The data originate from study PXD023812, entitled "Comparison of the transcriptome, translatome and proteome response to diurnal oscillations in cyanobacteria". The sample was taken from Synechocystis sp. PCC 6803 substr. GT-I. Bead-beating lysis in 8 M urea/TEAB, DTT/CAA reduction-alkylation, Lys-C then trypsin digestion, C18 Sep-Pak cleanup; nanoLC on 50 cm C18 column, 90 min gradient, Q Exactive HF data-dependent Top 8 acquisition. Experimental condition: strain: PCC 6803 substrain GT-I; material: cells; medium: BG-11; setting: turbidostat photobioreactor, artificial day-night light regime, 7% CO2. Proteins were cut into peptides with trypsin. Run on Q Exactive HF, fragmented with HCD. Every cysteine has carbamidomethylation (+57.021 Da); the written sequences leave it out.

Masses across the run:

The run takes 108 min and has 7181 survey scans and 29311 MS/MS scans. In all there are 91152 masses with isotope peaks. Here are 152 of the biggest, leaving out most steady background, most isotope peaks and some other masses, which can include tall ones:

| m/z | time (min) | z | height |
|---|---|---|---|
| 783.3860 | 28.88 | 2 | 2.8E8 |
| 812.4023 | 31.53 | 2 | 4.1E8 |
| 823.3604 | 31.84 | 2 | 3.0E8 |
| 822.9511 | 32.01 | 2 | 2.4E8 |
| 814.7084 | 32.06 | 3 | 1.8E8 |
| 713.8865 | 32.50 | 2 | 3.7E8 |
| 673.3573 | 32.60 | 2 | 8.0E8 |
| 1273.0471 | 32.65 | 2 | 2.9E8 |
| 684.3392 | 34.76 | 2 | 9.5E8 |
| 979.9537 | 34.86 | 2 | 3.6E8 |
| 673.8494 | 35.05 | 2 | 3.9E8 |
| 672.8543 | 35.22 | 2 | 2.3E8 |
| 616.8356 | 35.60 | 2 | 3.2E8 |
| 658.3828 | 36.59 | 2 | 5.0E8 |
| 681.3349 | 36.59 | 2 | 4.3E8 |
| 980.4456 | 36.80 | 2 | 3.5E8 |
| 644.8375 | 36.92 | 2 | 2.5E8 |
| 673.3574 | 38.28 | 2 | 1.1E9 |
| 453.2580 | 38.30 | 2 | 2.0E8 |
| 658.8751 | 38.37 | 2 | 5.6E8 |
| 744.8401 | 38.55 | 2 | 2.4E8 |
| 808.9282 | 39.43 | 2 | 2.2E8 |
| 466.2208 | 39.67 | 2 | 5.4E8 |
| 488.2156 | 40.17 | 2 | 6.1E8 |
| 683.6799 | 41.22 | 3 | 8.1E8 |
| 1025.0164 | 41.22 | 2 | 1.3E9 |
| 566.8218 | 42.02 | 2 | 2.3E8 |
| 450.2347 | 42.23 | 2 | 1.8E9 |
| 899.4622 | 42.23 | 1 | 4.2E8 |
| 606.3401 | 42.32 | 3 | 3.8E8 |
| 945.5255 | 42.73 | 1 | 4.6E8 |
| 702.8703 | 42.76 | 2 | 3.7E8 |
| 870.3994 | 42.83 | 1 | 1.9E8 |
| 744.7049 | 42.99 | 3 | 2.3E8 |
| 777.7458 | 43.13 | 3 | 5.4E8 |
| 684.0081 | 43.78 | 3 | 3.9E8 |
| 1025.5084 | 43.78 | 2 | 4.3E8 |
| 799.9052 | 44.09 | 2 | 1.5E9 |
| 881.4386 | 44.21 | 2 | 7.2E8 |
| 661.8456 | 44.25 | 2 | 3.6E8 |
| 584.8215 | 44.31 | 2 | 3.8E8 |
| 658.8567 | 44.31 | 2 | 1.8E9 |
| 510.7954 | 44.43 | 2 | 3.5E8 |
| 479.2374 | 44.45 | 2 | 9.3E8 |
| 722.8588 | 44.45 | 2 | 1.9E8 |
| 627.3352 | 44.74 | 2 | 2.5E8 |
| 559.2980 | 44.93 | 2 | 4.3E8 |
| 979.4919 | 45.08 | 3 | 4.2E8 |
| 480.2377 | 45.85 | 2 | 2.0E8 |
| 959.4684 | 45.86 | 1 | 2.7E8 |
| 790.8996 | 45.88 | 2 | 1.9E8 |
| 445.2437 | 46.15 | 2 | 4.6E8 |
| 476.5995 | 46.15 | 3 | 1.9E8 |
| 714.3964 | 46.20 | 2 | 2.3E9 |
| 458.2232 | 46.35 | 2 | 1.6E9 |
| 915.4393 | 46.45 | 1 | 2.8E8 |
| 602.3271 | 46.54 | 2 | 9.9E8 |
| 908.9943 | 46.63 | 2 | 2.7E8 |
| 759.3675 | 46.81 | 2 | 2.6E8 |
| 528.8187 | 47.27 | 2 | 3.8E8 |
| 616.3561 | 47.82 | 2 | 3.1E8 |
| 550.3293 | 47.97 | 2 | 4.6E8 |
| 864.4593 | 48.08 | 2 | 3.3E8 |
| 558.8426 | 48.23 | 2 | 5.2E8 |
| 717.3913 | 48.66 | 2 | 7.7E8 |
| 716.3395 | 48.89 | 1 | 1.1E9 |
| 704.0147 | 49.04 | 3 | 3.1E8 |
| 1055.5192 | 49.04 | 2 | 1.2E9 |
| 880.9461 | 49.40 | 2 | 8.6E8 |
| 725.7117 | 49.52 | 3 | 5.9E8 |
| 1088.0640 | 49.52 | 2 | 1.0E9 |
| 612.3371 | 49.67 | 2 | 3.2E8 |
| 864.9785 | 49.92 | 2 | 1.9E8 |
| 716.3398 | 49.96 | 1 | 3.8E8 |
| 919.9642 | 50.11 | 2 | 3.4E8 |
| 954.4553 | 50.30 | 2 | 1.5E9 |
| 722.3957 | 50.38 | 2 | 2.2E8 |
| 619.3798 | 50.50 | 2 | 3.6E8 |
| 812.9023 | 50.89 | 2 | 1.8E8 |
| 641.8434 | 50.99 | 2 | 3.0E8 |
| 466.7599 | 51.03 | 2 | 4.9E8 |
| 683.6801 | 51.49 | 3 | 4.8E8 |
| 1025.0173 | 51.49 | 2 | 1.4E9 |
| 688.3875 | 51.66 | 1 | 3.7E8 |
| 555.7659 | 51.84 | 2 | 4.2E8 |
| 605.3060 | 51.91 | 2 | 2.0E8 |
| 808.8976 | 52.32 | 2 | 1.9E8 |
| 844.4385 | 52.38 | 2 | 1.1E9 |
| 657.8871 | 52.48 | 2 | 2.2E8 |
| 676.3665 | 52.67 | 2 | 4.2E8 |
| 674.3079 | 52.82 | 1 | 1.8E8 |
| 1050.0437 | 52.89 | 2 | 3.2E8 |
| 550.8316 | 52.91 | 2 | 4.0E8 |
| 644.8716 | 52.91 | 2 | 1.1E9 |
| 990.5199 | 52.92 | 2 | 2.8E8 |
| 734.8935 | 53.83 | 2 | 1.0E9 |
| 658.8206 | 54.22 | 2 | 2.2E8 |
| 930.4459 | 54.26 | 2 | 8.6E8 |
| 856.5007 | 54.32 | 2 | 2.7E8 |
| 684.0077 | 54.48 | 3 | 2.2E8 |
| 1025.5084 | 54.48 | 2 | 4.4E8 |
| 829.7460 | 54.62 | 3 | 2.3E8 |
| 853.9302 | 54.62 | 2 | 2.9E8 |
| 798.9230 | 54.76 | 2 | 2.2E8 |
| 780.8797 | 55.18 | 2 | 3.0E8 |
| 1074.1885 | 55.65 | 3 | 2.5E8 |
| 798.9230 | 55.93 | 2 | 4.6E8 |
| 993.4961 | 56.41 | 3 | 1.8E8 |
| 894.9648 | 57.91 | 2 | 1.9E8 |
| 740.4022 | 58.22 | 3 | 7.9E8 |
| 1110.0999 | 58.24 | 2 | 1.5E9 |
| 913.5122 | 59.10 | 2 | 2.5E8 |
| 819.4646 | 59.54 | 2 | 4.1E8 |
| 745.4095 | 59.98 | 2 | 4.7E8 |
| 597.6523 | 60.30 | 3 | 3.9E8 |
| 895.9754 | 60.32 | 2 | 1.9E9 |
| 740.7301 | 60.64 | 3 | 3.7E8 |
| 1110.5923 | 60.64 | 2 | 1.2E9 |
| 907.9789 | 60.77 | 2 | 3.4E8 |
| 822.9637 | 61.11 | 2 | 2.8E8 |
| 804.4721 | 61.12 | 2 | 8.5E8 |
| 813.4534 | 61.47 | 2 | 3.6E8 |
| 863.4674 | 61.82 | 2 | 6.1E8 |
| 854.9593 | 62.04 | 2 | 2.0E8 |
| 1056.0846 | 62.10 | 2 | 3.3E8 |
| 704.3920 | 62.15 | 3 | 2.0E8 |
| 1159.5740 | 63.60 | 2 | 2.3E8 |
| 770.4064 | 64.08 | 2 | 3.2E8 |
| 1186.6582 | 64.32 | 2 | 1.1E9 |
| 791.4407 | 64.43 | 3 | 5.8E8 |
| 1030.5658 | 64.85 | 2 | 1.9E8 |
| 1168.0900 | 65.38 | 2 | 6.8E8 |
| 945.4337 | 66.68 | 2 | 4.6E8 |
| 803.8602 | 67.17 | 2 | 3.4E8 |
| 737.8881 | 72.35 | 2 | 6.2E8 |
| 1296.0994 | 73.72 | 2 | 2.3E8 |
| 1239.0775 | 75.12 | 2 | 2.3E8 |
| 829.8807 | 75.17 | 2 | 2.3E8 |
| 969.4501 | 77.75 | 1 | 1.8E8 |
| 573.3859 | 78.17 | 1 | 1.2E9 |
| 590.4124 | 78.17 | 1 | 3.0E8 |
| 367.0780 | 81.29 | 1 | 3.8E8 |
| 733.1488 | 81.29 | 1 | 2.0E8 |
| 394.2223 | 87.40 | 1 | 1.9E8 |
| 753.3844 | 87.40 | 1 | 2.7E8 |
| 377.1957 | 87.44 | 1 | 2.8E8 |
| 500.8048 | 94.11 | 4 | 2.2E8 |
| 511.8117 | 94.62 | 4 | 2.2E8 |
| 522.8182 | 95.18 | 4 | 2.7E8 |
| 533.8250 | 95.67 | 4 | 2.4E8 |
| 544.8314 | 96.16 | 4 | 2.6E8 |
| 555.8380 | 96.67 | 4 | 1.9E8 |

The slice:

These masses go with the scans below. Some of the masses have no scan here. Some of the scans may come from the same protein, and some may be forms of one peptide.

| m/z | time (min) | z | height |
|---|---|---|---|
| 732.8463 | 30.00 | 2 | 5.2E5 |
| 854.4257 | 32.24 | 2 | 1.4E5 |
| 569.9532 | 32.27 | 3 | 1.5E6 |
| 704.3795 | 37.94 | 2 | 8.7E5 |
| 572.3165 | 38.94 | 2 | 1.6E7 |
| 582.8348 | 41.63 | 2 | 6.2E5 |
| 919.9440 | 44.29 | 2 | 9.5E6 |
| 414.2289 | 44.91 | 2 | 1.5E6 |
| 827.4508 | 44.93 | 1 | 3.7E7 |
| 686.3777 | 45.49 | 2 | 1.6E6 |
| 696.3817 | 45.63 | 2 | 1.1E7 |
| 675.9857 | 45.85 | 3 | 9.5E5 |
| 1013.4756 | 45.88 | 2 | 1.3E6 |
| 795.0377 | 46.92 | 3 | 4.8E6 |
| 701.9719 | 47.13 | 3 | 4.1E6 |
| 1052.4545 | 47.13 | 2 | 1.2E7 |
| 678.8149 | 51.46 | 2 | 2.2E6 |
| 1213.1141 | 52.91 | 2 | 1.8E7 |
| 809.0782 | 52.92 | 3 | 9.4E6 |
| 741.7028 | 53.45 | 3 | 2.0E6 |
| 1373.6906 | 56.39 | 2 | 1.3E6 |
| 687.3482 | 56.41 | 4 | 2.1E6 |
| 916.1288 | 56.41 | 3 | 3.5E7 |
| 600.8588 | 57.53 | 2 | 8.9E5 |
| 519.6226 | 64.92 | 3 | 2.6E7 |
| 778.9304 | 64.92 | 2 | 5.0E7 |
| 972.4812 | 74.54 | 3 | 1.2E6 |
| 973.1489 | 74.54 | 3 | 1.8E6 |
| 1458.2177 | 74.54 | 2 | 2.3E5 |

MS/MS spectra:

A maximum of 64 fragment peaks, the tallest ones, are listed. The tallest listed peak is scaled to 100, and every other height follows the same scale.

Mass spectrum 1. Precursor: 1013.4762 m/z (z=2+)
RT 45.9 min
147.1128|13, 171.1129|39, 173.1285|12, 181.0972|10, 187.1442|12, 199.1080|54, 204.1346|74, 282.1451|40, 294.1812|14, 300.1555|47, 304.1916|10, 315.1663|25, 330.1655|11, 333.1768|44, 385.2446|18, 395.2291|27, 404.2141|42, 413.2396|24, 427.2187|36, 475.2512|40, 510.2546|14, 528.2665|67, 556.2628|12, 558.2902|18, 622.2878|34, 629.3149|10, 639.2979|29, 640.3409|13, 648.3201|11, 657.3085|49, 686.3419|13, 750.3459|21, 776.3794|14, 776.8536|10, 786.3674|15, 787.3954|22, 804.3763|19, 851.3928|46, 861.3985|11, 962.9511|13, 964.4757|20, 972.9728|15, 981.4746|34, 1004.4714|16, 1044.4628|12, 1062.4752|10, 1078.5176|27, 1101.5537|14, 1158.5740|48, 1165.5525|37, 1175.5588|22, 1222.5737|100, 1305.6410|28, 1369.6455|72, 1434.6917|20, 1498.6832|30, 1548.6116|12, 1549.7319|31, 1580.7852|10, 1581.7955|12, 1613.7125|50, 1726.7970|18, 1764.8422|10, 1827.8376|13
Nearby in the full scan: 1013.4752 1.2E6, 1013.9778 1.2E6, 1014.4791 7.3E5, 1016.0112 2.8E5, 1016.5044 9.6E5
Top candidate: TPTLDEFGSNLTQM[+15.9949]AAEGK (almost certain, 99%)
Fragment matches:
ion	m/z
y(12)	1222.5737
y(2)	204.1346
y(13)	1369.6455
b(5)	528.2665
b(2)	199.1080
y(15)	1613.7125
b(6)	657.3085
y(12)-CH4SO	1158.5740
b(3)	300.1555
y(8)	851.3928
y(3)	333.1768
y(4)	404.2141
b(3)-H2O	282.1451
y(5)	475.2512
a(2)	171.1129
y(11)	1165.5525
int. PTLD	427.2187
y(6)	622.2878
p-CH4SO++	981.4746
y(14)	1498.6832
b(6)-H2O	639.2979
y(13)-CH4SO	1305.6410
b(4)-H2O	395.2291
y(10)	1078.5176
y(3)-H2O	315.1663
b(4)	413.2396
b(11)	1175.5588
y(8)-CH4SO	787.3954
y(7)	750.3459
y(14)-CH4SO	1434.6917
y(9)	964.4757
b(7)	804.3763
y(16)	1726.7970
y(6)-CH4SO	558.2902
a(4)	385.2446
p-H2O++	1004.4714
b(7)-H2O	786.3674
y(11)-CH4SO	1101.5537
a(7)	776.3794
b(5)-H2O	510.2546
y(7)-CH4SO	686.3419
y(17)	1827.8376
y(1)	147.1128
y(18)++	962.9511
int. PTLDE	556.2628
b(10)-H2O	1044.4628
b(8)	861.3985
int. TLD	330.1655
b(10)	1062.4752
b(2)-H2O	181.0972
a(6)	629.3149

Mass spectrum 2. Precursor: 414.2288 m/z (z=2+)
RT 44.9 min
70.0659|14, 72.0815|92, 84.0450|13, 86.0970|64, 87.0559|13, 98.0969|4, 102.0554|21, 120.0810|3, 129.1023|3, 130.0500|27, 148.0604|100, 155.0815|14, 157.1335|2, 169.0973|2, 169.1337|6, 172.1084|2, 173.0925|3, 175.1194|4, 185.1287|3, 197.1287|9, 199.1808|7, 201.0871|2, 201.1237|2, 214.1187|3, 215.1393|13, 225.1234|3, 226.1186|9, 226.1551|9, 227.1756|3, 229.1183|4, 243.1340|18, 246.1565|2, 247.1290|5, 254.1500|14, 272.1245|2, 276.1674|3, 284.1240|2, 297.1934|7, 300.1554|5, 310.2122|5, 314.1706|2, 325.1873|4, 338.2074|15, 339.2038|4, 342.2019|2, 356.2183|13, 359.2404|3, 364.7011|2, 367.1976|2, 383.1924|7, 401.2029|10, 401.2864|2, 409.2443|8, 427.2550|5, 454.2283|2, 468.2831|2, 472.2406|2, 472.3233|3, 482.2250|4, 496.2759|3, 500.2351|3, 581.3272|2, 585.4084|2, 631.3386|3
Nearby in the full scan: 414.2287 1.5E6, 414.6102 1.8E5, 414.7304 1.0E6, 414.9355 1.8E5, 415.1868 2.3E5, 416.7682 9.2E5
Top candidate: ELIAPGVE (almost certain, 99%)
Fragment matches:
ion	m/z
y(1)	148.0604
imm V	72.0815
imm L/I	86.0970
y(1)-H2O	130.0500
a(1)	102.0554
b(2)	243.1340
b(3)-H2O	338.2074
imm P	70.0659
int. PG	155.0815
int. PGV	254.1500
imm E-H2O	84.0450
a(2)	215.1393
b(3)	356.2183
y(4)	401.2029
int. APG	226.1186
b(4)-H2O	409.2443
y(4)-H2O	383.1924
int. LI-CO	199.1808
b(4)	427.2550
y(2)	247.1290
int. IAPG	339.2038
int. APGV	325.1873
y(2)-H2O	229.1183
int. LI	227.1756
int. IA	185.1287
b(2)-H2O	225.1234
y(5)	472.2406
int. IA-CO	157.1335
int. AP	169.0973
y(5)-H2O	454.2283
b(6)	581.3272

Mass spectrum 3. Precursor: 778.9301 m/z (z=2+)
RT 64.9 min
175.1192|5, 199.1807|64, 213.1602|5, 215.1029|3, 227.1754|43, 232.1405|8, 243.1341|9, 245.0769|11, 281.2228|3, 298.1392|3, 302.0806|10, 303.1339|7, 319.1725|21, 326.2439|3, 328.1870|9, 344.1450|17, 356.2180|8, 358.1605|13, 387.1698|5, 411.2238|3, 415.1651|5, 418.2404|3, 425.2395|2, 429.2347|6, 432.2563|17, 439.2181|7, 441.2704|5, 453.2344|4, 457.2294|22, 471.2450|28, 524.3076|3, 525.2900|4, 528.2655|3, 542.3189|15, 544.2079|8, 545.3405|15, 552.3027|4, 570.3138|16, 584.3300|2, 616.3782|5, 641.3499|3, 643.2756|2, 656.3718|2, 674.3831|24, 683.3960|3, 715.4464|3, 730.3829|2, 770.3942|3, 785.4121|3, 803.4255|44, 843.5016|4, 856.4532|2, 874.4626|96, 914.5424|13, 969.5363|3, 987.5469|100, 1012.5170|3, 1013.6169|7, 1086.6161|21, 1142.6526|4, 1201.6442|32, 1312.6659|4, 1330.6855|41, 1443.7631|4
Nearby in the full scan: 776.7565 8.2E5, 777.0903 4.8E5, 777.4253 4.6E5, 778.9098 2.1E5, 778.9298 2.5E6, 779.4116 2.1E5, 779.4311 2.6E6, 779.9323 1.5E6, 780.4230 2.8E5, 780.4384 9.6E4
Top candidate: LLEDVLAEEILSGR (almost certain, 99%)
Fragment matches:
ion	m/z
y(9)	987.5469
y(8)	874.4626
a(2)	199.1807
y(7)	803.4255
b(2)	227.1754
y(12)	1330.6855
y(11)	1201.6442
b(4)	471.2450
y(6)	674.3831
int. LEDV	457.2294
y(3)	319.1725
y(10)	1086.6161
int. EDV	344.1450
y(4)	432.2563
b(5)	570.3138
y(5)	545.3405
a(5)	542.3189
int. LED	358.1605
int. ED	245.0769
int. DVL	328.1870
int. LE	243.1341
y(2)	232.1405
b(3)	356.2180
y(1)	175.1192
int. VL	213.1602
y(12)-H2O	1312.6659
b(4)-H2O	453.2344
y(13)	1443.7631
b(5)-H2O	552.3027
y(9)-H2O	969.5363
b(6)	683.3960
b(9)	1012.5170
y(7)-H2O	785.4121
int. DV	215.1029
y(6)-H2O	656.3718
y(8)-H2O	856.4532

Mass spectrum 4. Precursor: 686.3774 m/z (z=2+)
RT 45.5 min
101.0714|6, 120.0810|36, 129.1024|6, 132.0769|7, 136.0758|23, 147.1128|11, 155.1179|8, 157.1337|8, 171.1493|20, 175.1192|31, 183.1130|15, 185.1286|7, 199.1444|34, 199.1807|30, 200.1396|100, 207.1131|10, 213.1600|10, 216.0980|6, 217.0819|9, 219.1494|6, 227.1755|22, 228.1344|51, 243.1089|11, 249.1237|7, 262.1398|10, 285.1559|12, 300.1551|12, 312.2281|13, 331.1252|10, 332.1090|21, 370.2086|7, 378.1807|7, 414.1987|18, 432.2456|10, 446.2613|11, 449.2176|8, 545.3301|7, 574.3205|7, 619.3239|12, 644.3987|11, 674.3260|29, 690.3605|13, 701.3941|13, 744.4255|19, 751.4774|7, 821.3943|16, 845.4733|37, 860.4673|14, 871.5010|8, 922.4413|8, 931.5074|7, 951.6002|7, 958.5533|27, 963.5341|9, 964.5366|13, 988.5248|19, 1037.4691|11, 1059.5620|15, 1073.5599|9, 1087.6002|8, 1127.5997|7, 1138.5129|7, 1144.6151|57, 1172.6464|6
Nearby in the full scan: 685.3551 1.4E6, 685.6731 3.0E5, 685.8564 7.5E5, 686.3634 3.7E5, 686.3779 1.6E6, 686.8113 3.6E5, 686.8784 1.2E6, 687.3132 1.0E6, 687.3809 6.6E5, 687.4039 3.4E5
Top candidate: NLGEITGLQAIDK (almost certain, 99%)
Fragment matches:
ion	m/z
a(2)	200.1396
y(11)	1144.6151
b(2)	228.1344
y(8)	845.4733
y(9)	958.5533
y(7)	744.4255
b(4)	414.1987
b(3)	285.1559
int. LGE	300.1551
y(1)	147.1128
y(4)	446.2613
y(2)	262.1398
y(10)	1087.6002
y(11)-NH3	1127.5997
int. GLQA	370.2086
y(5)	574.3205
imm Q	101.0714
y(1)-H2O	129.1024

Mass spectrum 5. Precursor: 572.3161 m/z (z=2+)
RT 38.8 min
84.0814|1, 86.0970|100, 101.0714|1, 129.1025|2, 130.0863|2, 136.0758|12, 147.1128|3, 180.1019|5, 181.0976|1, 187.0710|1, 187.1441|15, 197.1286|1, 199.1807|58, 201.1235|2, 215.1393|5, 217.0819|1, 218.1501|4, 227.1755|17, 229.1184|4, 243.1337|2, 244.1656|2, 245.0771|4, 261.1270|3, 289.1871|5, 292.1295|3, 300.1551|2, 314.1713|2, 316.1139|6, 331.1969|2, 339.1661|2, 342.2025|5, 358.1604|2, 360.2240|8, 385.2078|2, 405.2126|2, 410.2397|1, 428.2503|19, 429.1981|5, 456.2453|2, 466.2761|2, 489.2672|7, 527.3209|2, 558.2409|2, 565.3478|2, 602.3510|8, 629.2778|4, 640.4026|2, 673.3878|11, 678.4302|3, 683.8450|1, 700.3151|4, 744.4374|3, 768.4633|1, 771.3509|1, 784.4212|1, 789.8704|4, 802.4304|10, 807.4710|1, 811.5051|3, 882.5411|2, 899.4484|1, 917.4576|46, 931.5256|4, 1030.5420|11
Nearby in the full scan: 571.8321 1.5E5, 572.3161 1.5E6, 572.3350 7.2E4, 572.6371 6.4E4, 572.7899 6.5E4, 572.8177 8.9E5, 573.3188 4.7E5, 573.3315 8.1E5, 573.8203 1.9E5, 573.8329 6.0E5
Top candidate: ILDEALEAAAK (almost certain, 99%)
Fragment matches:
ion	m/z
imm L/I	86.0970
a(2)	199.1807
y(9)	917.4576
b(2)	227.1755
y(10)	1030.5420
y(7)	673.3878
y(8)	802.4304
y(6)	602.3510
y(4)	360.2240
y(5)	489.2672
int. DEA	316.1139
y(3)	289.1871
int. LDEA	429.1981
int. LE-CO	215.1393
b(3)	342.2025
int. LD	229.1184
y(2)	218.1501
int. DE	245.0771
y(1)	147.1128
y(1)-H2O	129.1025
int. EAL	314.1713
int. LDE	358.1604
int. LE	243.1337
y(2)-NH3	201.1235
y(1)-NH3	130.0863
int. ALEA	385.2078
int. DE-CO	217.0819
imm K-NH3	84.0814
y(9)-H2O	899.4484

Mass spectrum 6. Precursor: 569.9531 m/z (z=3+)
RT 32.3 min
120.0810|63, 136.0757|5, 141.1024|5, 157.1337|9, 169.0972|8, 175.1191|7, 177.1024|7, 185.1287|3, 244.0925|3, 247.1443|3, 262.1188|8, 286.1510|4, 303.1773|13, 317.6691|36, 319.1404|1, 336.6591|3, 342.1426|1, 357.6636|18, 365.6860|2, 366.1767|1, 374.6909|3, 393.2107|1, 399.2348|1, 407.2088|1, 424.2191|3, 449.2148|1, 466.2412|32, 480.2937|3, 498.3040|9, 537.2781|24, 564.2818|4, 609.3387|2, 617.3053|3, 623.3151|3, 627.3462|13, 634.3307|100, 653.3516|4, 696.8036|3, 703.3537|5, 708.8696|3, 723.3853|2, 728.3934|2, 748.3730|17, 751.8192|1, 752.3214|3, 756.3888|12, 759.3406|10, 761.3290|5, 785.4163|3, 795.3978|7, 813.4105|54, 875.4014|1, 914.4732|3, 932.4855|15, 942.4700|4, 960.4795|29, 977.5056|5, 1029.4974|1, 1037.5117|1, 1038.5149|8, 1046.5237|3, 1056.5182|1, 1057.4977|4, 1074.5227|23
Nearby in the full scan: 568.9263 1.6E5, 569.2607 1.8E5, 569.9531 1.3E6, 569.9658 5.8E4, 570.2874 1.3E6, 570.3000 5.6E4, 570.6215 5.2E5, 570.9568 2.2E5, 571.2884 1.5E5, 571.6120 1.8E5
Top candidate: ERIVEEGFNPAYGAR (almost certain, 99%)
Fragment matches:
ion	m/z
y(6)	634.3307
imm F	120.0810
b(7)	813.4105
y(6)++	317.6691
y(4)	466.2412
b(8)	960.4795
y(5)	537.2781
b(9)	1074.5227
y(7)	748.3730
a(8)	932.4855
y(3)	303.1773
b(5)	627.3462
b(6)	756.3888
b(4)	498.3040
int. FN	262.1188
int. PA	169.0972
y(1)	175.1191
b(7)-H2O	795.3978
int. PA-CO	141.1024
imm Y	136.0757
b(9)-NH3	1057.4977
b(8)-H2O	942.4700
p-NH3+++	564.2818
b(2)	286.1510
a(9)	1046.5237
y(6)-NH3	617.3053
a(7)	785.4163
b(4)-H2O	480.2937
y(7)++	374.6909
a(6)	728.3934
b(5)-H2O	609.3387
y(4)-NH3	449.2148
y(7)-NH3++	366.1767
int. GFN	319.1404
b(9)-H2O	1056.5182
b(3)	399.2348
b(7)++	407.2088

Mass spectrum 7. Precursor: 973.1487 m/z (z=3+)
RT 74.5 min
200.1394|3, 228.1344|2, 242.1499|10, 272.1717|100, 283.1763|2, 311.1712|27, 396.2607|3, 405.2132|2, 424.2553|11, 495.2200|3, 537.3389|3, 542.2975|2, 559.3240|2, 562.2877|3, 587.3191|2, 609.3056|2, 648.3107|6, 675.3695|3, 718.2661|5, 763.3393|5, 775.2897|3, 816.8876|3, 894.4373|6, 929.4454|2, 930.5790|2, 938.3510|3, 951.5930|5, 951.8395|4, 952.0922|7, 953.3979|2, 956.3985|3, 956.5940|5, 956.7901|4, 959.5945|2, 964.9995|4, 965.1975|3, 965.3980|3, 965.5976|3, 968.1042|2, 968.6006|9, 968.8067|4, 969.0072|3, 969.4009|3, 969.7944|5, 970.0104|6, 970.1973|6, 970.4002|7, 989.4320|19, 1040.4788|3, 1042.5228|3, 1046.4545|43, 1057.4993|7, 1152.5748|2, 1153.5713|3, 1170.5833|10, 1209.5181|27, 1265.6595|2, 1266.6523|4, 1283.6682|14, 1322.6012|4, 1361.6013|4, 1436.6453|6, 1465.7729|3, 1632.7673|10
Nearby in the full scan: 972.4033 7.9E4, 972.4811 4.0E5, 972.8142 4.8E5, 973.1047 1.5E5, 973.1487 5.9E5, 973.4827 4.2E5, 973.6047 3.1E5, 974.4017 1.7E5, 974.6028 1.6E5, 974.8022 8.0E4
Top candidate: LQYGFN[+0.9840]GIYLLPVNLYGPEDNFDPR via the M+2 peak (highly likely, 90%)
Fragment matches:
ion	m/z
y(2)	272.1717
y(9)	1046.4545
int. PVN	311.1712
y(10)	1209.5181
y(8)	989.4320
b(11)	1283.6682
int. LPVN	424.2553
b(10)	1170.5833
b(2)	242.1499
y(14)	1632.7673
b(9)	1057.4993
y(12)	1436.6453
b(8)	894.4373
y(5)	648.3107
int. PEDNFD	718.2661
y(6)	763.3393
y(11)	1322.6012
b(11)-NH3	1266.6523
b(10)-H2O isotope	1153.5713
int. NL-CO	200.1394
b(9)-NH3	1040.4788
y(14)++	816.8876
y(8)++	495.2200
b(11)-H2O	1265.6595
int. PVNLY	587.3191
b(10)-H2O	1152.5748
b(3)	405.2132
b(5)	609.3056
int. NL	228.1344

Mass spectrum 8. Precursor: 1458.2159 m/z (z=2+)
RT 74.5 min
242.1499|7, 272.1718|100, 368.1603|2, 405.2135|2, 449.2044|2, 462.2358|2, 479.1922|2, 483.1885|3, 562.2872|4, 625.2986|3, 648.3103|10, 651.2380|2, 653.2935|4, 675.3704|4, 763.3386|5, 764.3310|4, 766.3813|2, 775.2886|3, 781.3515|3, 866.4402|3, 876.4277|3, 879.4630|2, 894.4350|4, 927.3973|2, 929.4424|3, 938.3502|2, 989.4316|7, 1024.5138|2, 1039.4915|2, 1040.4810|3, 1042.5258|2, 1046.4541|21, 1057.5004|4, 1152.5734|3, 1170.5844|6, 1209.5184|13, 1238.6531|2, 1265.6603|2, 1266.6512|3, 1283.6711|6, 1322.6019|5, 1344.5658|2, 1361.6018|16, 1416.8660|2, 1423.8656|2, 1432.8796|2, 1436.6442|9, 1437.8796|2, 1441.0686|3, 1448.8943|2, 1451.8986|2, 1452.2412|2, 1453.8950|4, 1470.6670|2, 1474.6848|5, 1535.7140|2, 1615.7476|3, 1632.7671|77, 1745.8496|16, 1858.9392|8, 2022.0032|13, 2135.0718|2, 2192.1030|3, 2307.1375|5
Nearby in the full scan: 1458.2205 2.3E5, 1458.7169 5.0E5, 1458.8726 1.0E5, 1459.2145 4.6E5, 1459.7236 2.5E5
Top candidate: LQYGFN[+0.9840]GIYLLPVNLYGPEDNFDPR (almost certain, 98%)
Fragment matches:
ion	m/z
y(2)	272.1718
y(14)	1632.7671
y(9)	1046.4541
y(15)	1745.8496
y(10)	1209.5184
y(17)	2022.0032
y(5)	648.3103
y(12)	1436.6442
y(16)	1858.9392
b(2)	242.1499
y(8)	989.4316
b(11)	1283.6711
b(10)	1170.5844
y(11)	1322.6019
y(6)	763.3386
y(20)	2307.1375
b(9)	1057.5004
b(8)	894.4350
b(7)-NH3	764.3310
b(7)	781.3515
y(19)	2192.1030
b(11)-NH3	1266.6512
y(14)-NH3	1615.7476
b(10)-H2O	1152.5734
int. YGFN[+0.9840]	483.1885
a(8)	866.4402
b(8)-H2O	876.4277
b(9)-NH3	1040.4810
b(11)-H2O	1265.6603
int. YGF	368.1603
b(4)	462.2358
y(18)	2135.0718
b(3)	405.2135
b(9)-H2O	1039.4915
int. N[+0.9840]GIY	449.2044
y(13)	1535.7140

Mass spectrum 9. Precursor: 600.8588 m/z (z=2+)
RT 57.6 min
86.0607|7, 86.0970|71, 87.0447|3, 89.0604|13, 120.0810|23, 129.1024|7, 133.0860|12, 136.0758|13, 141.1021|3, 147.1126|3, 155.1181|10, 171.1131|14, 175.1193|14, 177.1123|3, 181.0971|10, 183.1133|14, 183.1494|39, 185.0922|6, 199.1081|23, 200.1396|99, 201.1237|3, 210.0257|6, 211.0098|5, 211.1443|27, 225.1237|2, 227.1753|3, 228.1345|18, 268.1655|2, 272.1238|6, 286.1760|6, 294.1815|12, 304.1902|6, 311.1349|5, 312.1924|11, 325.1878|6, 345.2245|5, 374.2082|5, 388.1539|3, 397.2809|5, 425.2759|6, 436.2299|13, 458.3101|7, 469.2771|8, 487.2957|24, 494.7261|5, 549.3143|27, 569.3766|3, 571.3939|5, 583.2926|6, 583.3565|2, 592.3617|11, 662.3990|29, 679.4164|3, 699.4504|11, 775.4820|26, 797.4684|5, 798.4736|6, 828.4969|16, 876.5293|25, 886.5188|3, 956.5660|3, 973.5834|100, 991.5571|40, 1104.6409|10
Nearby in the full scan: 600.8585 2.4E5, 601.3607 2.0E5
Top candidate: NLPTLILFNR (almost certain, 99%)
Fragment matches:
ion	m/z
y(8)	973.5834
a(2)	200.1396
imm L/I	86.0970
int. LP-CO	183.1494
y(5)	662.3990
y(4)	549.3143
int. LP	211.1443
y(6)	775.4820
y(7)	876.5293
y(8)++	487.2957
imm F	120.0810
int. PT	199.1081
b(2)	228.1345
y(1)	175.1193
int. PT-CO	171.1131
y(3)	436.2299
int. LPT-H2O	294.1815
int. LPT	312.1924
int. PT-H2O	181.0971
b(3)	325.1878
int. LPTL	425.2759
y(8)-NH3	956.5660
int. LI	227.1753

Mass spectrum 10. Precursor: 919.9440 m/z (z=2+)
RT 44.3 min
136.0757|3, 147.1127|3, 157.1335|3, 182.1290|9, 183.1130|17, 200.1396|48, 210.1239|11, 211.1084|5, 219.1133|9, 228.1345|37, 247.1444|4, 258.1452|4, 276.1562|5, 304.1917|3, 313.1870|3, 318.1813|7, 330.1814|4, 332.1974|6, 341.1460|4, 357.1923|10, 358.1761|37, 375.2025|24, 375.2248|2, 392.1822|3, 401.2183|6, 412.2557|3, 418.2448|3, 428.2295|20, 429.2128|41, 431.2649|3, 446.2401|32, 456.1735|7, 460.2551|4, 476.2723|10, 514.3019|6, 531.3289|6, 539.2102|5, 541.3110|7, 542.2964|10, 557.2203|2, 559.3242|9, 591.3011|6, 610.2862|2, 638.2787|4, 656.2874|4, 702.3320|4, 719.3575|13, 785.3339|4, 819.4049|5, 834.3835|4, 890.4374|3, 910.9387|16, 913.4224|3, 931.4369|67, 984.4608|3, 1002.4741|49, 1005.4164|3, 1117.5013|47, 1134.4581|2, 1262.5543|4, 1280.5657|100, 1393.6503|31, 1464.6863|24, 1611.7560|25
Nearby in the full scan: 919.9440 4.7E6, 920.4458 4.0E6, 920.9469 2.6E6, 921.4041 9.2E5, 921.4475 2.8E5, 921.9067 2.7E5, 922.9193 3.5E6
Top candidate: QVFAIYDAPDQDTVEK (almost certain, 99%)
Fragment matches:
ion	m/z
y(11)	1280.5657
y(8)	931.4369
y(9)	1002.4741
a(2)	200.1396
y(10)	1117.5013
b(4)-NH3	429.2128
b(3)-NH3	358.1761
b(2)	228.1345
b(4)	446.2401
y(12)	1393.6503
y(14)	1611.7560
b(3)	375.2025
b(4)-H2O	428.2295
p-H2O++	910.9387
y(6)	719.3575
b(2)-H2O	210.1239
y(4)	476.2723
b(5)-NH3	542.2964
b(3)-H2O	357.1923
b(5)	559.3242
int. FA	219.1133
int. PDQD	456.1735
int. VFA	318.1813
b(5)-H2O	541.3110
int. FAI	332.1974
a(5)	531.3289
y(5)	591.3011
y(2)	276.1562
b(2)-NH3	211.1084
b(7)-H2O	819.4049
int. PDQ	341.1460
y(11)-H2O	1262.5543
y(7)	834.3835
int. PDQDTV	656.2874
y(2)-H2O	258.1452
y(6)-NH3	702.3320
int. VF	247.1444
y(1)	147.1127
y(8)-H2O	913.4224
a(4)	418.2448
y(9)-H2O	984.4608
int. VFAI	431.2649
imm Y	136.0757
int. IYD	392.1822
b(8)-H2O	890.4374
int. PDQDT	557.2203
y(3)	375.2248

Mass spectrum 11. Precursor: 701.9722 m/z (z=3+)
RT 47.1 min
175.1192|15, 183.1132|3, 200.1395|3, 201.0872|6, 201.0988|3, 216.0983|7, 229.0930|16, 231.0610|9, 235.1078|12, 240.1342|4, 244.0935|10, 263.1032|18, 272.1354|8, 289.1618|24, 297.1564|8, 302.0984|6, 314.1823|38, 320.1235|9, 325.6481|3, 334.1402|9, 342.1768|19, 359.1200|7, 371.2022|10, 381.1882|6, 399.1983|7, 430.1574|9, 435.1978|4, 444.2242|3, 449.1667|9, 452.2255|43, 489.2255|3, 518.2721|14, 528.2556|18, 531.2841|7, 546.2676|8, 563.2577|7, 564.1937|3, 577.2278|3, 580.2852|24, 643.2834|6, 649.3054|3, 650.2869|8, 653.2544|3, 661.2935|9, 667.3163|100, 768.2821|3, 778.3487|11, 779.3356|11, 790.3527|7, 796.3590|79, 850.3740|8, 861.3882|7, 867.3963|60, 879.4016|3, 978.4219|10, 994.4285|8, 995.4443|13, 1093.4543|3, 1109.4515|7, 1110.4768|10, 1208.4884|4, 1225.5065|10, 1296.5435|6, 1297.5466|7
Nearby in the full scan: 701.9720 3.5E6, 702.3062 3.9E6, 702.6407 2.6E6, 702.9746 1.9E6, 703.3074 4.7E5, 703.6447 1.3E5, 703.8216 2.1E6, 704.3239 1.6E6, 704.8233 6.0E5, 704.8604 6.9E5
Top candidate: GGGGLGFDFADDQAESQYNR (almost certain, 99%)
Fragment matches:
ion	m/z
y(5)	667.3163
y(6)	796.3590
y(7)	867.3963
y(3)	452.2255
a(5)	314.1823
y(2)	289.1618
y(4)	580.2852
b(5)	342.1768
int. FD	263.1032
b(7)-H2O	528.2556
b(4)	229.0930
y(1)	175.1192
a(7)	518.2721
int. FD-CO	235.1078
y(6)-NH3	779.3356
y(6)-H2O	778.3487
int. DQ	244.0935
y(9)	1110.4768
y(10)	1225.5065
a(6)	371.2022
y(8)-NH3	978.4219
int. DD	231.0610
int. DFAD	449.1667
int. DFA	334.1402
b(8)	661.2935
int. GFD	320.1235
int. ADDQ	430.1574
b(11)	994.4285
y(5)-NH3	650.2869
b(7)	546.2676
y(2)-NH3	272.1354
y(7)-NH3	850.3740
b(10)-H2O	861.3882
b(6)	399.1983
b(9)-H2O	790.3527
int. DDQ	359.1200
b(12)	1109.4515
y(4)-NH3	563.2577
y(11) isotope	1297.5466
int. SQ	216.0983
y(11)	1296.5435
int. AE	201.0872
b(6)-H2O	381.1882
b(8)-H2O	643.2834
int. ADD	302.0984
y(3)-NH3	435.1978
y(10)-NH3	1208.4884
y(8)-H2O++	489.2255
b(10)	879.4016
a(4)	201.0988
y(5)-NH3++	325.6481
y(9)-NH3	1093.4543
y(5)-H2O	649.3054

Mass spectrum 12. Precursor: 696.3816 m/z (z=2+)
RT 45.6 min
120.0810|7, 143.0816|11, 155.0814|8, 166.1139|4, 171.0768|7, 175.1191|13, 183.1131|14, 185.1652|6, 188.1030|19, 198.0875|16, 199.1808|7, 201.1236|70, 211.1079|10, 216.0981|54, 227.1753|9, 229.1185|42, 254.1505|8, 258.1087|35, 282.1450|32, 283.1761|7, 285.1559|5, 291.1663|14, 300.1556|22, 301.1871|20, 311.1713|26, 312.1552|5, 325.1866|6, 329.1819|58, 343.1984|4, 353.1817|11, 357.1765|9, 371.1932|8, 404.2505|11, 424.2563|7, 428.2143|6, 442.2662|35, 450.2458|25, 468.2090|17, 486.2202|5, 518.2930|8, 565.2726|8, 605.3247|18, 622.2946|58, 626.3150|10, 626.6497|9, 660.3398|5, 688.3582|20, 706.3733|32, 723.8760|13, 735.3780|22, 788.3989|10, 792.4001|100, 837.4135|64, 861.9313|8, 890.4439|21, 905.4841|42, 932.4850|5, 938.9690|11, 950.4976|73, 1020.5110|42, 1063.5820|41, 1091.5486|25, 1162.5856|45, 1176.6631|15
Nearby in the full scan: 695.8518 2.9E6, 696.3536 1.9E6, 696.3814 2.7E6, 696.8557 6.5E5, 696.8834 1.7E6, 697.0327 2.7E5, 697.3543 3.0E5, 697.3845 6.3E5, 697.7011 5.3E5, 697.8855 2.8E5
Top candidate: NTLLIMTSNIGSK (almost certain, 99%)
Fragment matches:
ion	m/z
y(9)	950.4976
y(8)	837.4135
b(3)	329.1819
b(2)	216.0981
y(10)	1063.5820
b(4)	442.2662
y(7)	706.3733
b(3)-H2O	311.1713
a(3)	301.1871
y(7)-H2O	688.3582
a(2)	188.1030
y(6)	605.3247
b(2)-H2O	198.0875
y(11)	1176.6631
y(3)	291.1663
y(4)	404.2505
y(5)	518.2930
b(4)-H2O	424.2563
y(9)-H2O	932.4850
b(3)-NH3	312.1552
int. NIG	285.1559
Probable co-eluting peptide: EVAADLGIGDQFR, charge 2, m/z 695.85; its peaks: y(1) 175.1191, b(2) 229.1185, b(3) 300.1556, b(4) 371.1932, y(3) 450.2458, b(5) 486.2202, y(4) 565.2726, y(5) 622.2946, y(6) 735.3780, y(7) 792.4001, y(8) 905.4841, y(9) 1020.5110, y(10) 1091.5486, y(11) 1162.5856

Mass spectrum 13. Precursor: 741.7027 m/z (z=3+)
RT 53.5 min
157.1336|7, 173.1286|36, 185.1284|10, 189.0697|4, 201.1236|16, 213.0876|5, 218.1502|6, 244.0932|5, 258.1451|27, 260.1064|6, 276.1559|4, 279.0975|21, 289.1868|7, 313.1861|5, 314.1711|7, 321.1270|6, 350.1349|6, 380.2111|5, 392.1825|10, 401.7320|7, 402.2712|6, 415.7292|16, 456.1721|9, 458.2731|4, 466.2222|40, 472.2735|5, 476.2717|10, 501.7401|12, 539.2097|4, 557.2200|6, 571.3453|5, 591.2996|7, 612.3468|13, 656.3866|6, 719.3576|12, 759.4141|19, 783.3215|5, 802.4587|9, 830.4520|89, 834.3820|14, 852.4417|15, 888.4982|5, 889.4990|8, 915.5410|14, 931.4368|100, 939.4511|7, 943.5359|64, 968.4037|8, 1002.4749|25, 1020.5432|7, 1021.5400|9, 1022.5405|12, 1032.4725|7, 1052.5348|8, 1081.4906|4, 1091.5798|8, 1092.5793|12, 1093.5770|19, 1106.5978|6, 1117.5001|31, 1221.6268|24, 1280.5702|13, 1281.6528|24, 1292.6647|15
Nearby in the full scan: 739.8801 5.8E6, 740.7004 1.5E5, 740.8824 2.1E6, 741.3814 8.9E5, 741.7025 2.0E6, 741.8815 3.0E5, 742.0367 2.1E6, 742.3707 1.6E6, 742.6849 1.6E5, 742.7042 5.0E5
Against scan 10, the neutral mass is about 384.21 Da heavier. Recurring here: that scan's y(4), y(5), y(6), y(7), y(8), y(9), y(10) and y(11). Moved by the same mass: that scan's b(2) to 612.3468 (b(5) here), b(3) to 759.4141 (b(6) here), b(4) to 830.4520 (b(7) here), b(5) to 943.5359 (b(8) here).
Top candidate: DLRQVFAIYDAPDQDTVEK (almost certain, 99%)
Fragment matches:
ion	m/z
y(8)	931.4368
b(7)	830.4520
b(8)	943.5359
y(8)++	466.2222
y(10)	1117.5001
y(2)-H2O	258.1451
y(9)	1002.4749
b(10)	1221.6268
int. YD	279.0975
b(6)	759.4141
a(2)	201.1236
b(7)++	415.7292
b(11)	1292.6647
a(8)	915.5410
y(7)	834.3820
b(5)	612.3468
y(11)	1280.5702
y(6)	719.3576
y(9)++	501.7401
int. IYD	392.1825
int. AI	185.1284
y(4)	476.2717
int. PDQD	456.1721
a(7)	802.4587
int. AI-CO	157.1336
y(5)	591.2996
b(9)	1106.5978
int. YDA	350.1349
int. PDQDT	557.2200
b(8)++	472.2735
int. PD	213.0876
b(6)++	380.2111
int. DQ	244.0932
y(2)	276.1559

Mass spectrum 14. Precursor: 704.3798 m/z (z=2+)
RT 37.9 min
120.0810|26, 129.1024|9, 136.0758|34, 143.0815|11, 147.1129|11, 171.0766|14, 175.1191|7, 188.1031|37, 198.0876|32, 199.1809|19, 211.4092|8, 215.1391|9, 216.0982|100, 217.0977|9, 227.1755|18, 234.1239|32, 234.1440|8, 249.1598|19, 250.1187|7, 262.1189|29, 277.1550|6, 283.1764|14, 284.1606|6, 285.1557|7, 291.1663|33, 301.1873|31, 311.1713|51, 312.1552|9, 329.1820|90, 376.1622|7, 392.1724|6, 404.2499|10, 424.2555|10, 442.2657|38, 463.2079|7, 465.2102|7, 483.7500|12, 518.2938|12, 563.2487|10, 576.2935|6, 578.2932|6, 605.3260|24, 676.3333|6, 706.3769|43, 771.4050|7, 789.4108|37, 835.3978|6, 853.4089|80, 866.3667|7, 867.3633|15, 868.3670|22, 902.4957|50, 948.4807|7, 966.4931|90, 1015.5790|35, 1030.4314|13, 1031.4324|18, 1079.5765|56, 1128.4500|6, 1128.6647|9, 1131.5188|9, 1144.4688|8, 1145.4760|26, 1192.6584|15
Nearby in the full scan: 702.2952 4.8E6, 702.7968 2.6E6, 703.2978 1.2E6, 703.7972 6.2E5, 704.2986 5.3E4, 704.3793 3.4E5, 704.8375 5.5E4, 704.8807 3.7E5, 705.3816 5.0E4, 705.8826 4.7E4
Compared with scan 12, this peptide measures about 16.00 Da heavier. The peaks in common include that scan's b(2), b(3), b(4), y(3), y(4), y(5), y(6) and y(7). Moved by the same mass: that scan's y(8) to 853.4089, y(9) to 966.4931, y(10) to 1079.5765, y(11) to 1192.6584.
Top candidate: NTLLIM[+15.9949]TSNIGSK (almost certain, 99%)
Fragment matches:
ion	m/z
b(2)	216.0982
b(3)	329.1820
y(9)	966.4931
y(8)	853.4089
y(10)	1079.5765
b(3)-H2O	311.1713
y(9)-CH4SO	902.4957
y(7)	706.3769
b(4)	442.2657
y(8)-CH4SO	789.4108
a(2)	188.1031
y(10)-CH4SO	1015.5790
y(3)	291.1663
b(2)-H2O	198.0876
a(3)	301.1873
y(6)	605.3260
int. LL-CO	199.1809
int. LL	227.1755
y(11)	1192.6584
y(9)++	483.7500
y(5)	518.2938
y(1)	147.1129
y(4)	404.2499
b(4)-H2O	424.2555
b(3)-NH3	312.1552
y(11)-CH4SO	1128.6647
int. TL	215.1391
y(1)-H2O	129.1024
y(2)	234.1440
y(9)-H2O	948.4807
int. NIG	285.1557
y(8)-H2O	835.3978

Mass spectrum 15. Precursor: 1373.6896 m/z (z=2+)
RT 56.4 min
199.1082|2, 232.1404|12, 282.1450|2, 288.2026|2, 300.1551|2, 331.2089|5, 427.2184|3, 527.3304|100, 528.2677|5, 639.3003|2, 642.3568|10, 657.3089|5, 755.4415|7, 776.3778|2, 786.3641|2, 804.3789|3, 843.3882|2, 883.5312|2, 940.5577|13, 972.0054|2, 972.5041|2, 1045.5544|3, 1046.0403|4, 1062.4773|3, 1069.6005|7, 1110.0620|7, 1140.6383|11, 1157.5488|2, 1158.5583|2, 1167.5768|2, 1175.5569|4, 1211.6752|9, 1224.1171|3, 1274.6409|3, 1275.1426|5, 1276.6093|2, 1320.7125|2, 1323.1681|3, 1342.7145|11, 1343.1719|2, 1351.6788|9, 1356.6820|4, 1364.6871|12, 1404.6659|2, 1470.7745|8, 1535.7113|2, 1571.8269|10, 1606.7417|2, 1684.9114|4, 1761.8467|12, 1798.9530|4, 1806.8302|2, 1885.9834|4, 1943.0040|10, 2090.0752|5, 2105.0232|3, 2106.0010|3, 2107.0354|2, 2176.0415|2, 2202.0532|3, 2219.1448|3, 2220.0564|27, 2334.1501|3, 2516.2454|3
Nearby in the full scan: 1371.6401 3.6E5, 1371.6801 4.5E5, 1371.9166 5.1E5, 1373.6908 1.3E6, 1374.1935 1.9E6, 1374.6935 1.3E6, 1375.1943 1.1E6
Relative to scan 1, this peptide measures about 720.43 Da heavier. Shared peaks include scan 1's b(2), b(3), b(5), b(6), b(7), b(10) and b(11). Shifted by that mass: that scan's y(6) to 1342.7145 (y(13) here), y(7) to 1470.7745 (y(14) here), y(8) to 1571.8269 (y(15) here), y(9) to 1684.9114 (y(16) here), y(10) to 1798.9530 (y(17) here).
Top candidate: TPTLDEFGSNLTQMAAEGKLDPVVGR (almost certain, 99%)
Fragment matches:
ion	m/z
y(5)	527.3304
b(21)	2220.0564
y(9)	940.5577
p-H2O++	1364.6871
y(2)	232.1404
y(11)	1140.6383
y(13)	1342.7145
y(15)	1571.8269
y(19)	1943.0040
y(6)	642.3568
y(12)	1211.6752
y(14)	1470.7745
y(10)	1069.6005
y(7)	755.4415
y(21)++	1110.0620
y(3)	331.2089
b(6)	657.3089
y(20)	2090.0752
b(5)	528.2677
y(24)++ isotope	1275.1426
y(16)	1684.9114
b(11)	1175.5569
y(17)	1798.9530
y(18)	1885.9834
y(23)++	1224.1171
b(21)-H2O	2202.0532
y(25)++	1323.1681
b(7)	804.3789
b(10)	1062.4773
y(22)	2334.1501
int. PTLD	427.2184
y(24)++	1274.6409
b(20)	2105.0232
b(6)-H2O	639.3003
y(19)++ isotope	972.5041
b(15)	1606.7417
y(8)	883.5312
b(7)-H2O	786.3641
b(2)	199.1082
b(11)-H2O isotope	1158.5583
b(14)	1535.7113
y(22)++	1167.5768
b(3)-H2O	282.1450
b(12)	1276.6093
b(3)	300.1551
b(17)	1806.8302
b(13)	1404.6659
b(11)-H2O	1157.5488
b(8)-H2O	843.3882
y(19)++	972.0054

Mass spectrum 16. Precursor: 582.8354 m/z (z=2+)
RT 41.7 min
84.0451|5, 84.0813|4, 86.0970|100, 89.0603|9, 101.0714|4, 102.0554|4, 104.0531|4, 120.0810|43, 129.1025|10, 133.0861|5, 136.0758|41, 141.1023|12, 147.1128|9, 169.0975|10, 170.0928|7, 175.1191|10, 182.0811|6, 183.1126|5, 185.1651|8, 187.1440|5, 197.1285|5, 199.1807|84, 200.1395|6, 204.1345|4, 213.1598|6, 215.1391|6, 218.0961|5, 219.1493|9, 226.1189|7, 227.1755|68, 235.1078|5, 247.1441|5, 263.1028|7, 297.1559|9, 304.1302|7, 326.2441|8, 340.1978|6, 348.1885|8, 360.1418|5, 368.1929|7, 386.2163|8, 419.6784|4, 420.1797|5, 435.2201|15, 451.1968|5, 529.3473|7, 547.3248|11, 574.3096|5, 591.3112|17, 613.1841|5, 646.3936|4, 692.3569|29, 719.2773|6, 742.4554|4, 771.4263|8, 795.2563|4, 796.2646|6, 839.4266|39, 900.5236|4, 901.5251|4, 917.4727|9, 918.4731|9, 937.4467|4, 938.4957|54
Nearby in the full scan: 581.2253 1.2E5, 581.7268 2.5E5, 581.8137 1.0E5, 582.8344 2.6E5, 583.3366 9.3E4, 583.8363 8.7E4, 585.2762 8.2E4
Top candidate: LIVFTGVSGSGK (almost certain, 99%)
Fragment matches:
ion	m/z
imm L/I	86.0970
a(2)	199.1807
b(2)	227.1755
y(10)	938.4957
imm F	120.0810
y(9)	839.4266
y(8)	692.3569
y(7)	591.3112
y(5)	435.2201
y(1)-H2O	129.1025
int. VF-CO	219.1493
y(1)	147.1128
y(4)	348.1885
b(3)	326.2441
int. IV-CO	185.1651
int. IV	213.1598
int. VF	247.1441
y(2)	204.1345
imm K-NH3	84.0813

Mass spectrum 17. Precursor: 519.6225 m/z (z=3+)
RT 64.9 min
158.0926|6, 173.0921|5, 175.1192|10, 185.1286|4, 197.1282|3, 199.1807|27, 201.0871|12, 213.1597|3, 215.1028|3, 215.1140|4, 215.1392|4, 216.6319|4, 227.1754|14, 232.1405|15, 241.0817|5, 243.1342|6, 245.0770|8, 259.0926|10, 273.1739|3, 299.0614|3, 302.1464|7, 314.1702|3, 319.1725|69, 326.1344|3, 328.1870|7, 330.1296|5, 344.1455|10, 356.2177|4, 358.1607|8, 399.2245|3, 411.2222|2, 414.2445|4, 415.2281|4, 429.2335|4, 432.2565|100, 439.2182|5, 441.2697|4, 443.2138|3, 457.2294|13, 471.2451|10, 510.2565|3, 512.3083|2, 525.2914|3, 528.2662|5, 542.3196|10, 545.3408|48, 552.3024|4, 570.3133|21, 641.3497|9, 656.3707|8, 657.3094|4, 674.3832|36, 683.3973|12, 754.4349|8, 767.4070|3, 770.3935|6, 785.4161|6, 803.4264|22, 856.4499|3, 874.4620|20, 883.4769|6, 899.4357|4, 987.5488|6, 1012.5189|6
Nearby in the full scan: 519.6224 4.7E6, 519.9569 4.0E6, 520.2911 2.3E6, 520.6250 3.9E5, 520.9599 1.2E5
The same neutral mass as scan 3, in a different charge state and at about the same time. The peaks in common include that scan's y(2), y(3), y(4), y(5), y(6), y(7), y(8) and y(9).
Top candidate: LLEDVLAEEILSGR (almost certain, 99%)
Fragment matches:
ion	m/z
y(4)	432.2565
y(3)	319.1725
y(5)	545.3408
y(6)	674.3832
a(2)	199.1807
y(7)	803.4264
b(5)	570.3133
y(8)	874.4620
y(2)	232.1405
b(2)	227.1754
int. LEDV	457.2294
int. AE	201.0871
b(6)	683.3973
y(1)	175.1192
int. EDV	344.1455
int. EE	259.0926
b(4)	471.2451
a(5)	542.3196
int. LED	358.1607
int. ED	245.0770
y(6)-H2O	656.3707
b(7)	754.4349
int. DVL	328.1870
y(3)-NH3	302.1464
int. LE	243.1342
y(1)-NH3	158.0926
b(9)	1012.5189
y(7)-H2O	785.4161
b(8)	883.4769
y(9)	987.5488
int. AE-CO	173.0921
int. AEE	330.1296
int. EE-H2O	241.0817
y(4)-NH3	415.2281
y(4)-H2O	414.2445
y(4)++	216.6319
b(5)-H2O	552.3024
b(3)	356.2177
int. LA	185.1286
int. LE-CO	215.1392
y(2)-NH3	215.1140
int. LAEE	443.2138
int. VL	213.1597
int. LAE	314.1702
int. EDV-H2O	326.1344
int. DV	215.1028
y(8)-H2O	856.4499
y(5)++	273.1739
int. DVLA	399.2245

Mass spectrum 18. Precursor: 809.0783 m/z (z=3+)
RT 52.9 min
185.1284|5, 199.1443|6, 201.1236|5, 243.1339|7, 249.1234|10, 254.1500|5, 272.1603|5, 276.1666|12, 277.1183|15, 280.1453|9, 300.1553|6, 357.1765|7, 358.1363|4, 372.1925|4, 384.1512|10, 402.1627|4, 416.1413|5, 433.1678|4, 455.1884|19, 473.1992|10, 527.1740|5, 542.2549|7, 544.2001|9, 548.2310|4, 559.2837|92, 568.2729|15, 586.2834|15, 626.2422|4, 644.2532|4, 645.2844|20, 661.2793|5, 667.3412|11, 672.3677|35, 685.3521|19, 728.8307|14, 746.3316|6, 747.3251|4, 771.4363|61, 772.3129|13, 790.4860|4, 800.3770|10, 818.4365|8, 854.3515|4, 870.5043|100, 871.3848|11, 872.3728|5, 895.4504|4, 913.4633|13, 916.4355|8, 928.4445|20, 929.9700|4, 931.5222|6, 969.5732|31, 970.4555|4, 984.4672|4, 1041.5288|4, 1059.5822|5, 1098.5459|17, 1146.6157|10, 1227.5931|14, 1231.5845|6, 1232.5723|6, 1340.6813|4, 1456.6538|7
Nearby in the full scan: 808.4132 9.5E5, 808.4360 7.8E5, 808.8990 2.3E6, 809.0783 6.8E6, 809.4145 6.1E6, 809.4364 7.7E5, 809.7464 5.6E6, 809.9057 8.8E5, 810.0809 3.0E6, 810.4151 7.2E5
Top candidate: EGSQALVDIGEDNQVVVIPGETR (almost certain, 99%)
Fragment matches:
ion	m/z
y(8)	870.5043
y(5)	559.2837
y(7)	771.4363
y(6)	672.3677
y(9)	969.5732
b(7)	685.3521
b(5)-H2O	455.1884
b(6)-H2O	568.2729
b(6)	586.2834
b(9)	913.4633
y(2)	276.1666
b(7)-H2O	667.3412
b(5)	473.1992
b(4)-H2O	384.1512
b(8)	800.3770
y(5)++	280.1453
b(14)	1456.6538
y(5)-NH3	542.2549
int. VV	199.1443
int. IGE	300.1553
int. GEDN	416.1413
int. AL	185.1284
b(9)-H2O	895.4504
b(4)	402.1627
int. DNQ	358.1363
Probable co-eluting peptide: EFIEGLGTSELYMK, charge 2, m/z 808.89; its peaks: b(2) 277.1183, y(8) 928.4445, y(9) 1041.5288, y(10) 1098.5459, y(11) 1227.5931, y(12) 1340.6813

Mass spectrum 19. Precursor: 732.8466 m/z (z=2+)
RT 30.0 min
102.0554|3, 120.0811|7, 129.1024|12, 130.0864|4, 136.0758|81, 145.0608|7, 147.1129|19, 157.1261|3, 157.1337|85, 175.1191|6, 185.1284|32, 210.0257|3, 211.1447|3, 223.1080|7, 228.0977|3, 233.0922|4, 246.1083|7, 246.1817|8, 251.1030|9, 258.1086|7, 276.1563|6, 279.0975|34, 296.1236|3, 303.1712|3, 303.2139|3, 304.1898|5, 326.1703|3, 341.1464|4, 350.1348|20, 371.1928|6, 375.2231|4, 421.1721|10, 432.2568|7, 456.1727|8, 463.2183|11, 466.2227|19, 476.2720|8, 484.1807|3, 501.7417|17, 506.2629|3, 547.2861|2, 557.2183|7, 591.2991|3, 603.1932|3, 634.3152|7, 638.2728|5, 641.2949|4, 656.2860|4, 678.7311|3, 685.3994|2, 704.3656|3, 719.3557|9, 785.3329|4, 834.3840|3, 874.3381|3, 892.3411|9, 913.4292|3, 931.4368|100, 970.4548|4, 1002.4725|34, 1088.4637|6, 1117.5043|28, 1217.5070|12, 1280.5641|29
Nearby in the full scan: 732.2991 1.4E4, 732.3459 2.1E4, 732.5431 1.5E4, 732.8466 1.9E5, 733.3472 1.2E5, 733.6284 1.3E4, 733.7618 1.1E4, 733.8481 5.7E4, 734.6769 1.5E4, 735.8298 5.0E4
Against scan 10, this peptide measures about 374.19 Da lighter. Recurring here: scan 10's y(4), y(5), y(6), y(7), y(8), y(9), y(10) and y(11). Shifted by that mass: scan 10's b(5) to 185.1284 (b(2) here).
Top candidate: AIYDAPDQDTVEK (almost certain, 99%)
Fragment matches:
ion	m/z
y(8)	931.4368
a(2)	157.1337
imm Y	136.0758
y(9)	1002.4725
int. YD	279.0975
b(2)	185.1284
y(11)	1280.5641
y(10)	1117.5043
int. YDA	350.1348
y(8)++	466.2227
y(1)	147.1129
y(9)++	501.7417
y(1)-H2O	129.1024
b(4)	463.2183
y(6)	719.3557
int. YD-CO	251.1030
int. PDQD	456.1727
y(4)	476.2720
int. PDQDT	557.2183
y(2)	276.1563
y(3)	375.2231
int. PDQ	341.1464
y(1)-NH3	130.0864
int. PDQDTV	656.2860
y(7)	834.3840
imm E	102.0554
y(8)-H2O	913.4292
y(5)	591.2991

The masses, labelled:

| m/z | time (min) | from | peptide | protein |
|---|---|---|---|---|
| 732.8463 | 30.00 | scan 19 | AIYDAPDQDTVEK | Ssl2595 protein (P73587) |
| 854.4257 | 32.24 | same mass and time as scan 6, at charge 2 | ERIVEEGFNPAYGAR | clpC |
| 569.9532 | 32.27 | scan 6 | ERIVEEGFNPAYGAR | clpC |
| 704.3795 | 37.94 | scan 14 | NTLLIM[+15.9949]TSNIGSK | clpC |
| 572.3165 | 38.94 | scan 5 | ILDEALEAAAK | clpC |
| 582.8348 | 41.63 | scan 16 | LIVFTGVSGSGK | uvrA |
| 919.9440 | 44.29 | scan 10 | QVFAIYDAPDQDTVEK | Ssl2595 protein (P73587) |
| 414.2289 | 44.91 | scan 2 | ELIAPGVE | clpC |
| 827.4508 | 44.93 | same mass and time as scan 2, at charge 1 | ELIAPGVE | clpC |
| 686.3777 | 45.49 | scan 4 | NLGEITGLQAIDK | uvrA |
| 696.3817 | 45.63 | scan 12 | NTLLIMTSNIGSK | clpC |
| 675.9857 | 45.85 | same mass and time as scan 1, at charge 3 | TPTLDEFGSNLTQM[+15.9949]AAEGK | clpC |
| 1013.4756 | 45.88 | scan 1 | TPTLDEFGSNLTQM[+15.9949]AAEGK | clpC |
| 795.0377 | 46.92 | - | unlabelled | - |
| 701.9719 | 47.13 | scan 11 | GGGGLGFDFADDQAESQYNR | clpC |
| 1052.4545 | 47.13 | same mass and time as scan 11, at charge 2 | GGGGLGFDFADDQAESQYNR | clpC |
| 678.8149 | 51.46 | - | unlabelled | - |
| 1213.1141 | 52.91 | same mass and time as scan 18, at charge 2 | EGSQALVDIGEDNQVVVIPGETR | clpC |
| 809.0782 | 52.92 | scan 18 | EGSQALVDIGEDNQVVVIPGETR | clpC |
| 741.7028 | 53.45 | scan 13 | DLRQVFAIYDAPDQDTVEK | Ssl2595 protein (P73587) |
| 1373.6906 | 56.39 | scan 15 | TPTLDEFGSNLTQMAAEGKLDPVVGR | clpC |
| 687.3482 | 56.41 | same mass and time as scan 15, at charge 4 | TPTLDEFGSNLTQMAAEGKLDPVVGR | clpC |
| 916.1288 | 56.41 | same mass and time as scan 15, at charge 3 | TPTLDEFGSNLTQMAAEGKLDPVVGR | clpC |
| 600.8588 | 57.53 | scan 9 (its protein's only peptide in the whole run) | NLPTLILFNR | trx (rests on one peptide) |
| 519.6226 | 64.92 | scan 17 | LLEDVLAEEILSGR | clpC |
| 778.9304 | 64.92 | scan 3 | LLEDVLAEEILSGR | clpC |
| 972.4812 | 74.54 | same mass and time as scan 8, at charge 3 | LQYGFN[+0.9840]GIYLLPVNLYGPEDNFDPR | fcl |
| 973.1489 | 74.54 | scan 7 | LQYGFN[+0.9840]GIYLLPVNLYGPEDNFDPR via the M+2 peak | fcl |
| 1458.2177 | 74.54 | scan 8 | LQYGFN[+0.9840]GIYLLPVNLYGPEDNFDPR | fcl |

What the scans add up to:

- Scans 1, 2, 3, 5, 6, 11, 12, 14, 15, 17 and 18: 9 peptides of ATP-dependent Clp protease regulatory subunit (clpC, Q55662). These scans cover residues 160-185, 366-376, 651-663, 668-687, 752-766, 775-788 and 791-821 of its 821 residues.
- Scans 4 and 16: 2 peptides of UvrABC system protein A (uvrA, P73412). These scans cover residues 29-40 and 700-712 of its 970 residues.
- Scans 10, 13 and 19: 3 peptides of Ssl2595 protein (ssl2595, P73587). These scans cover residues 46-64 of its 89 residues.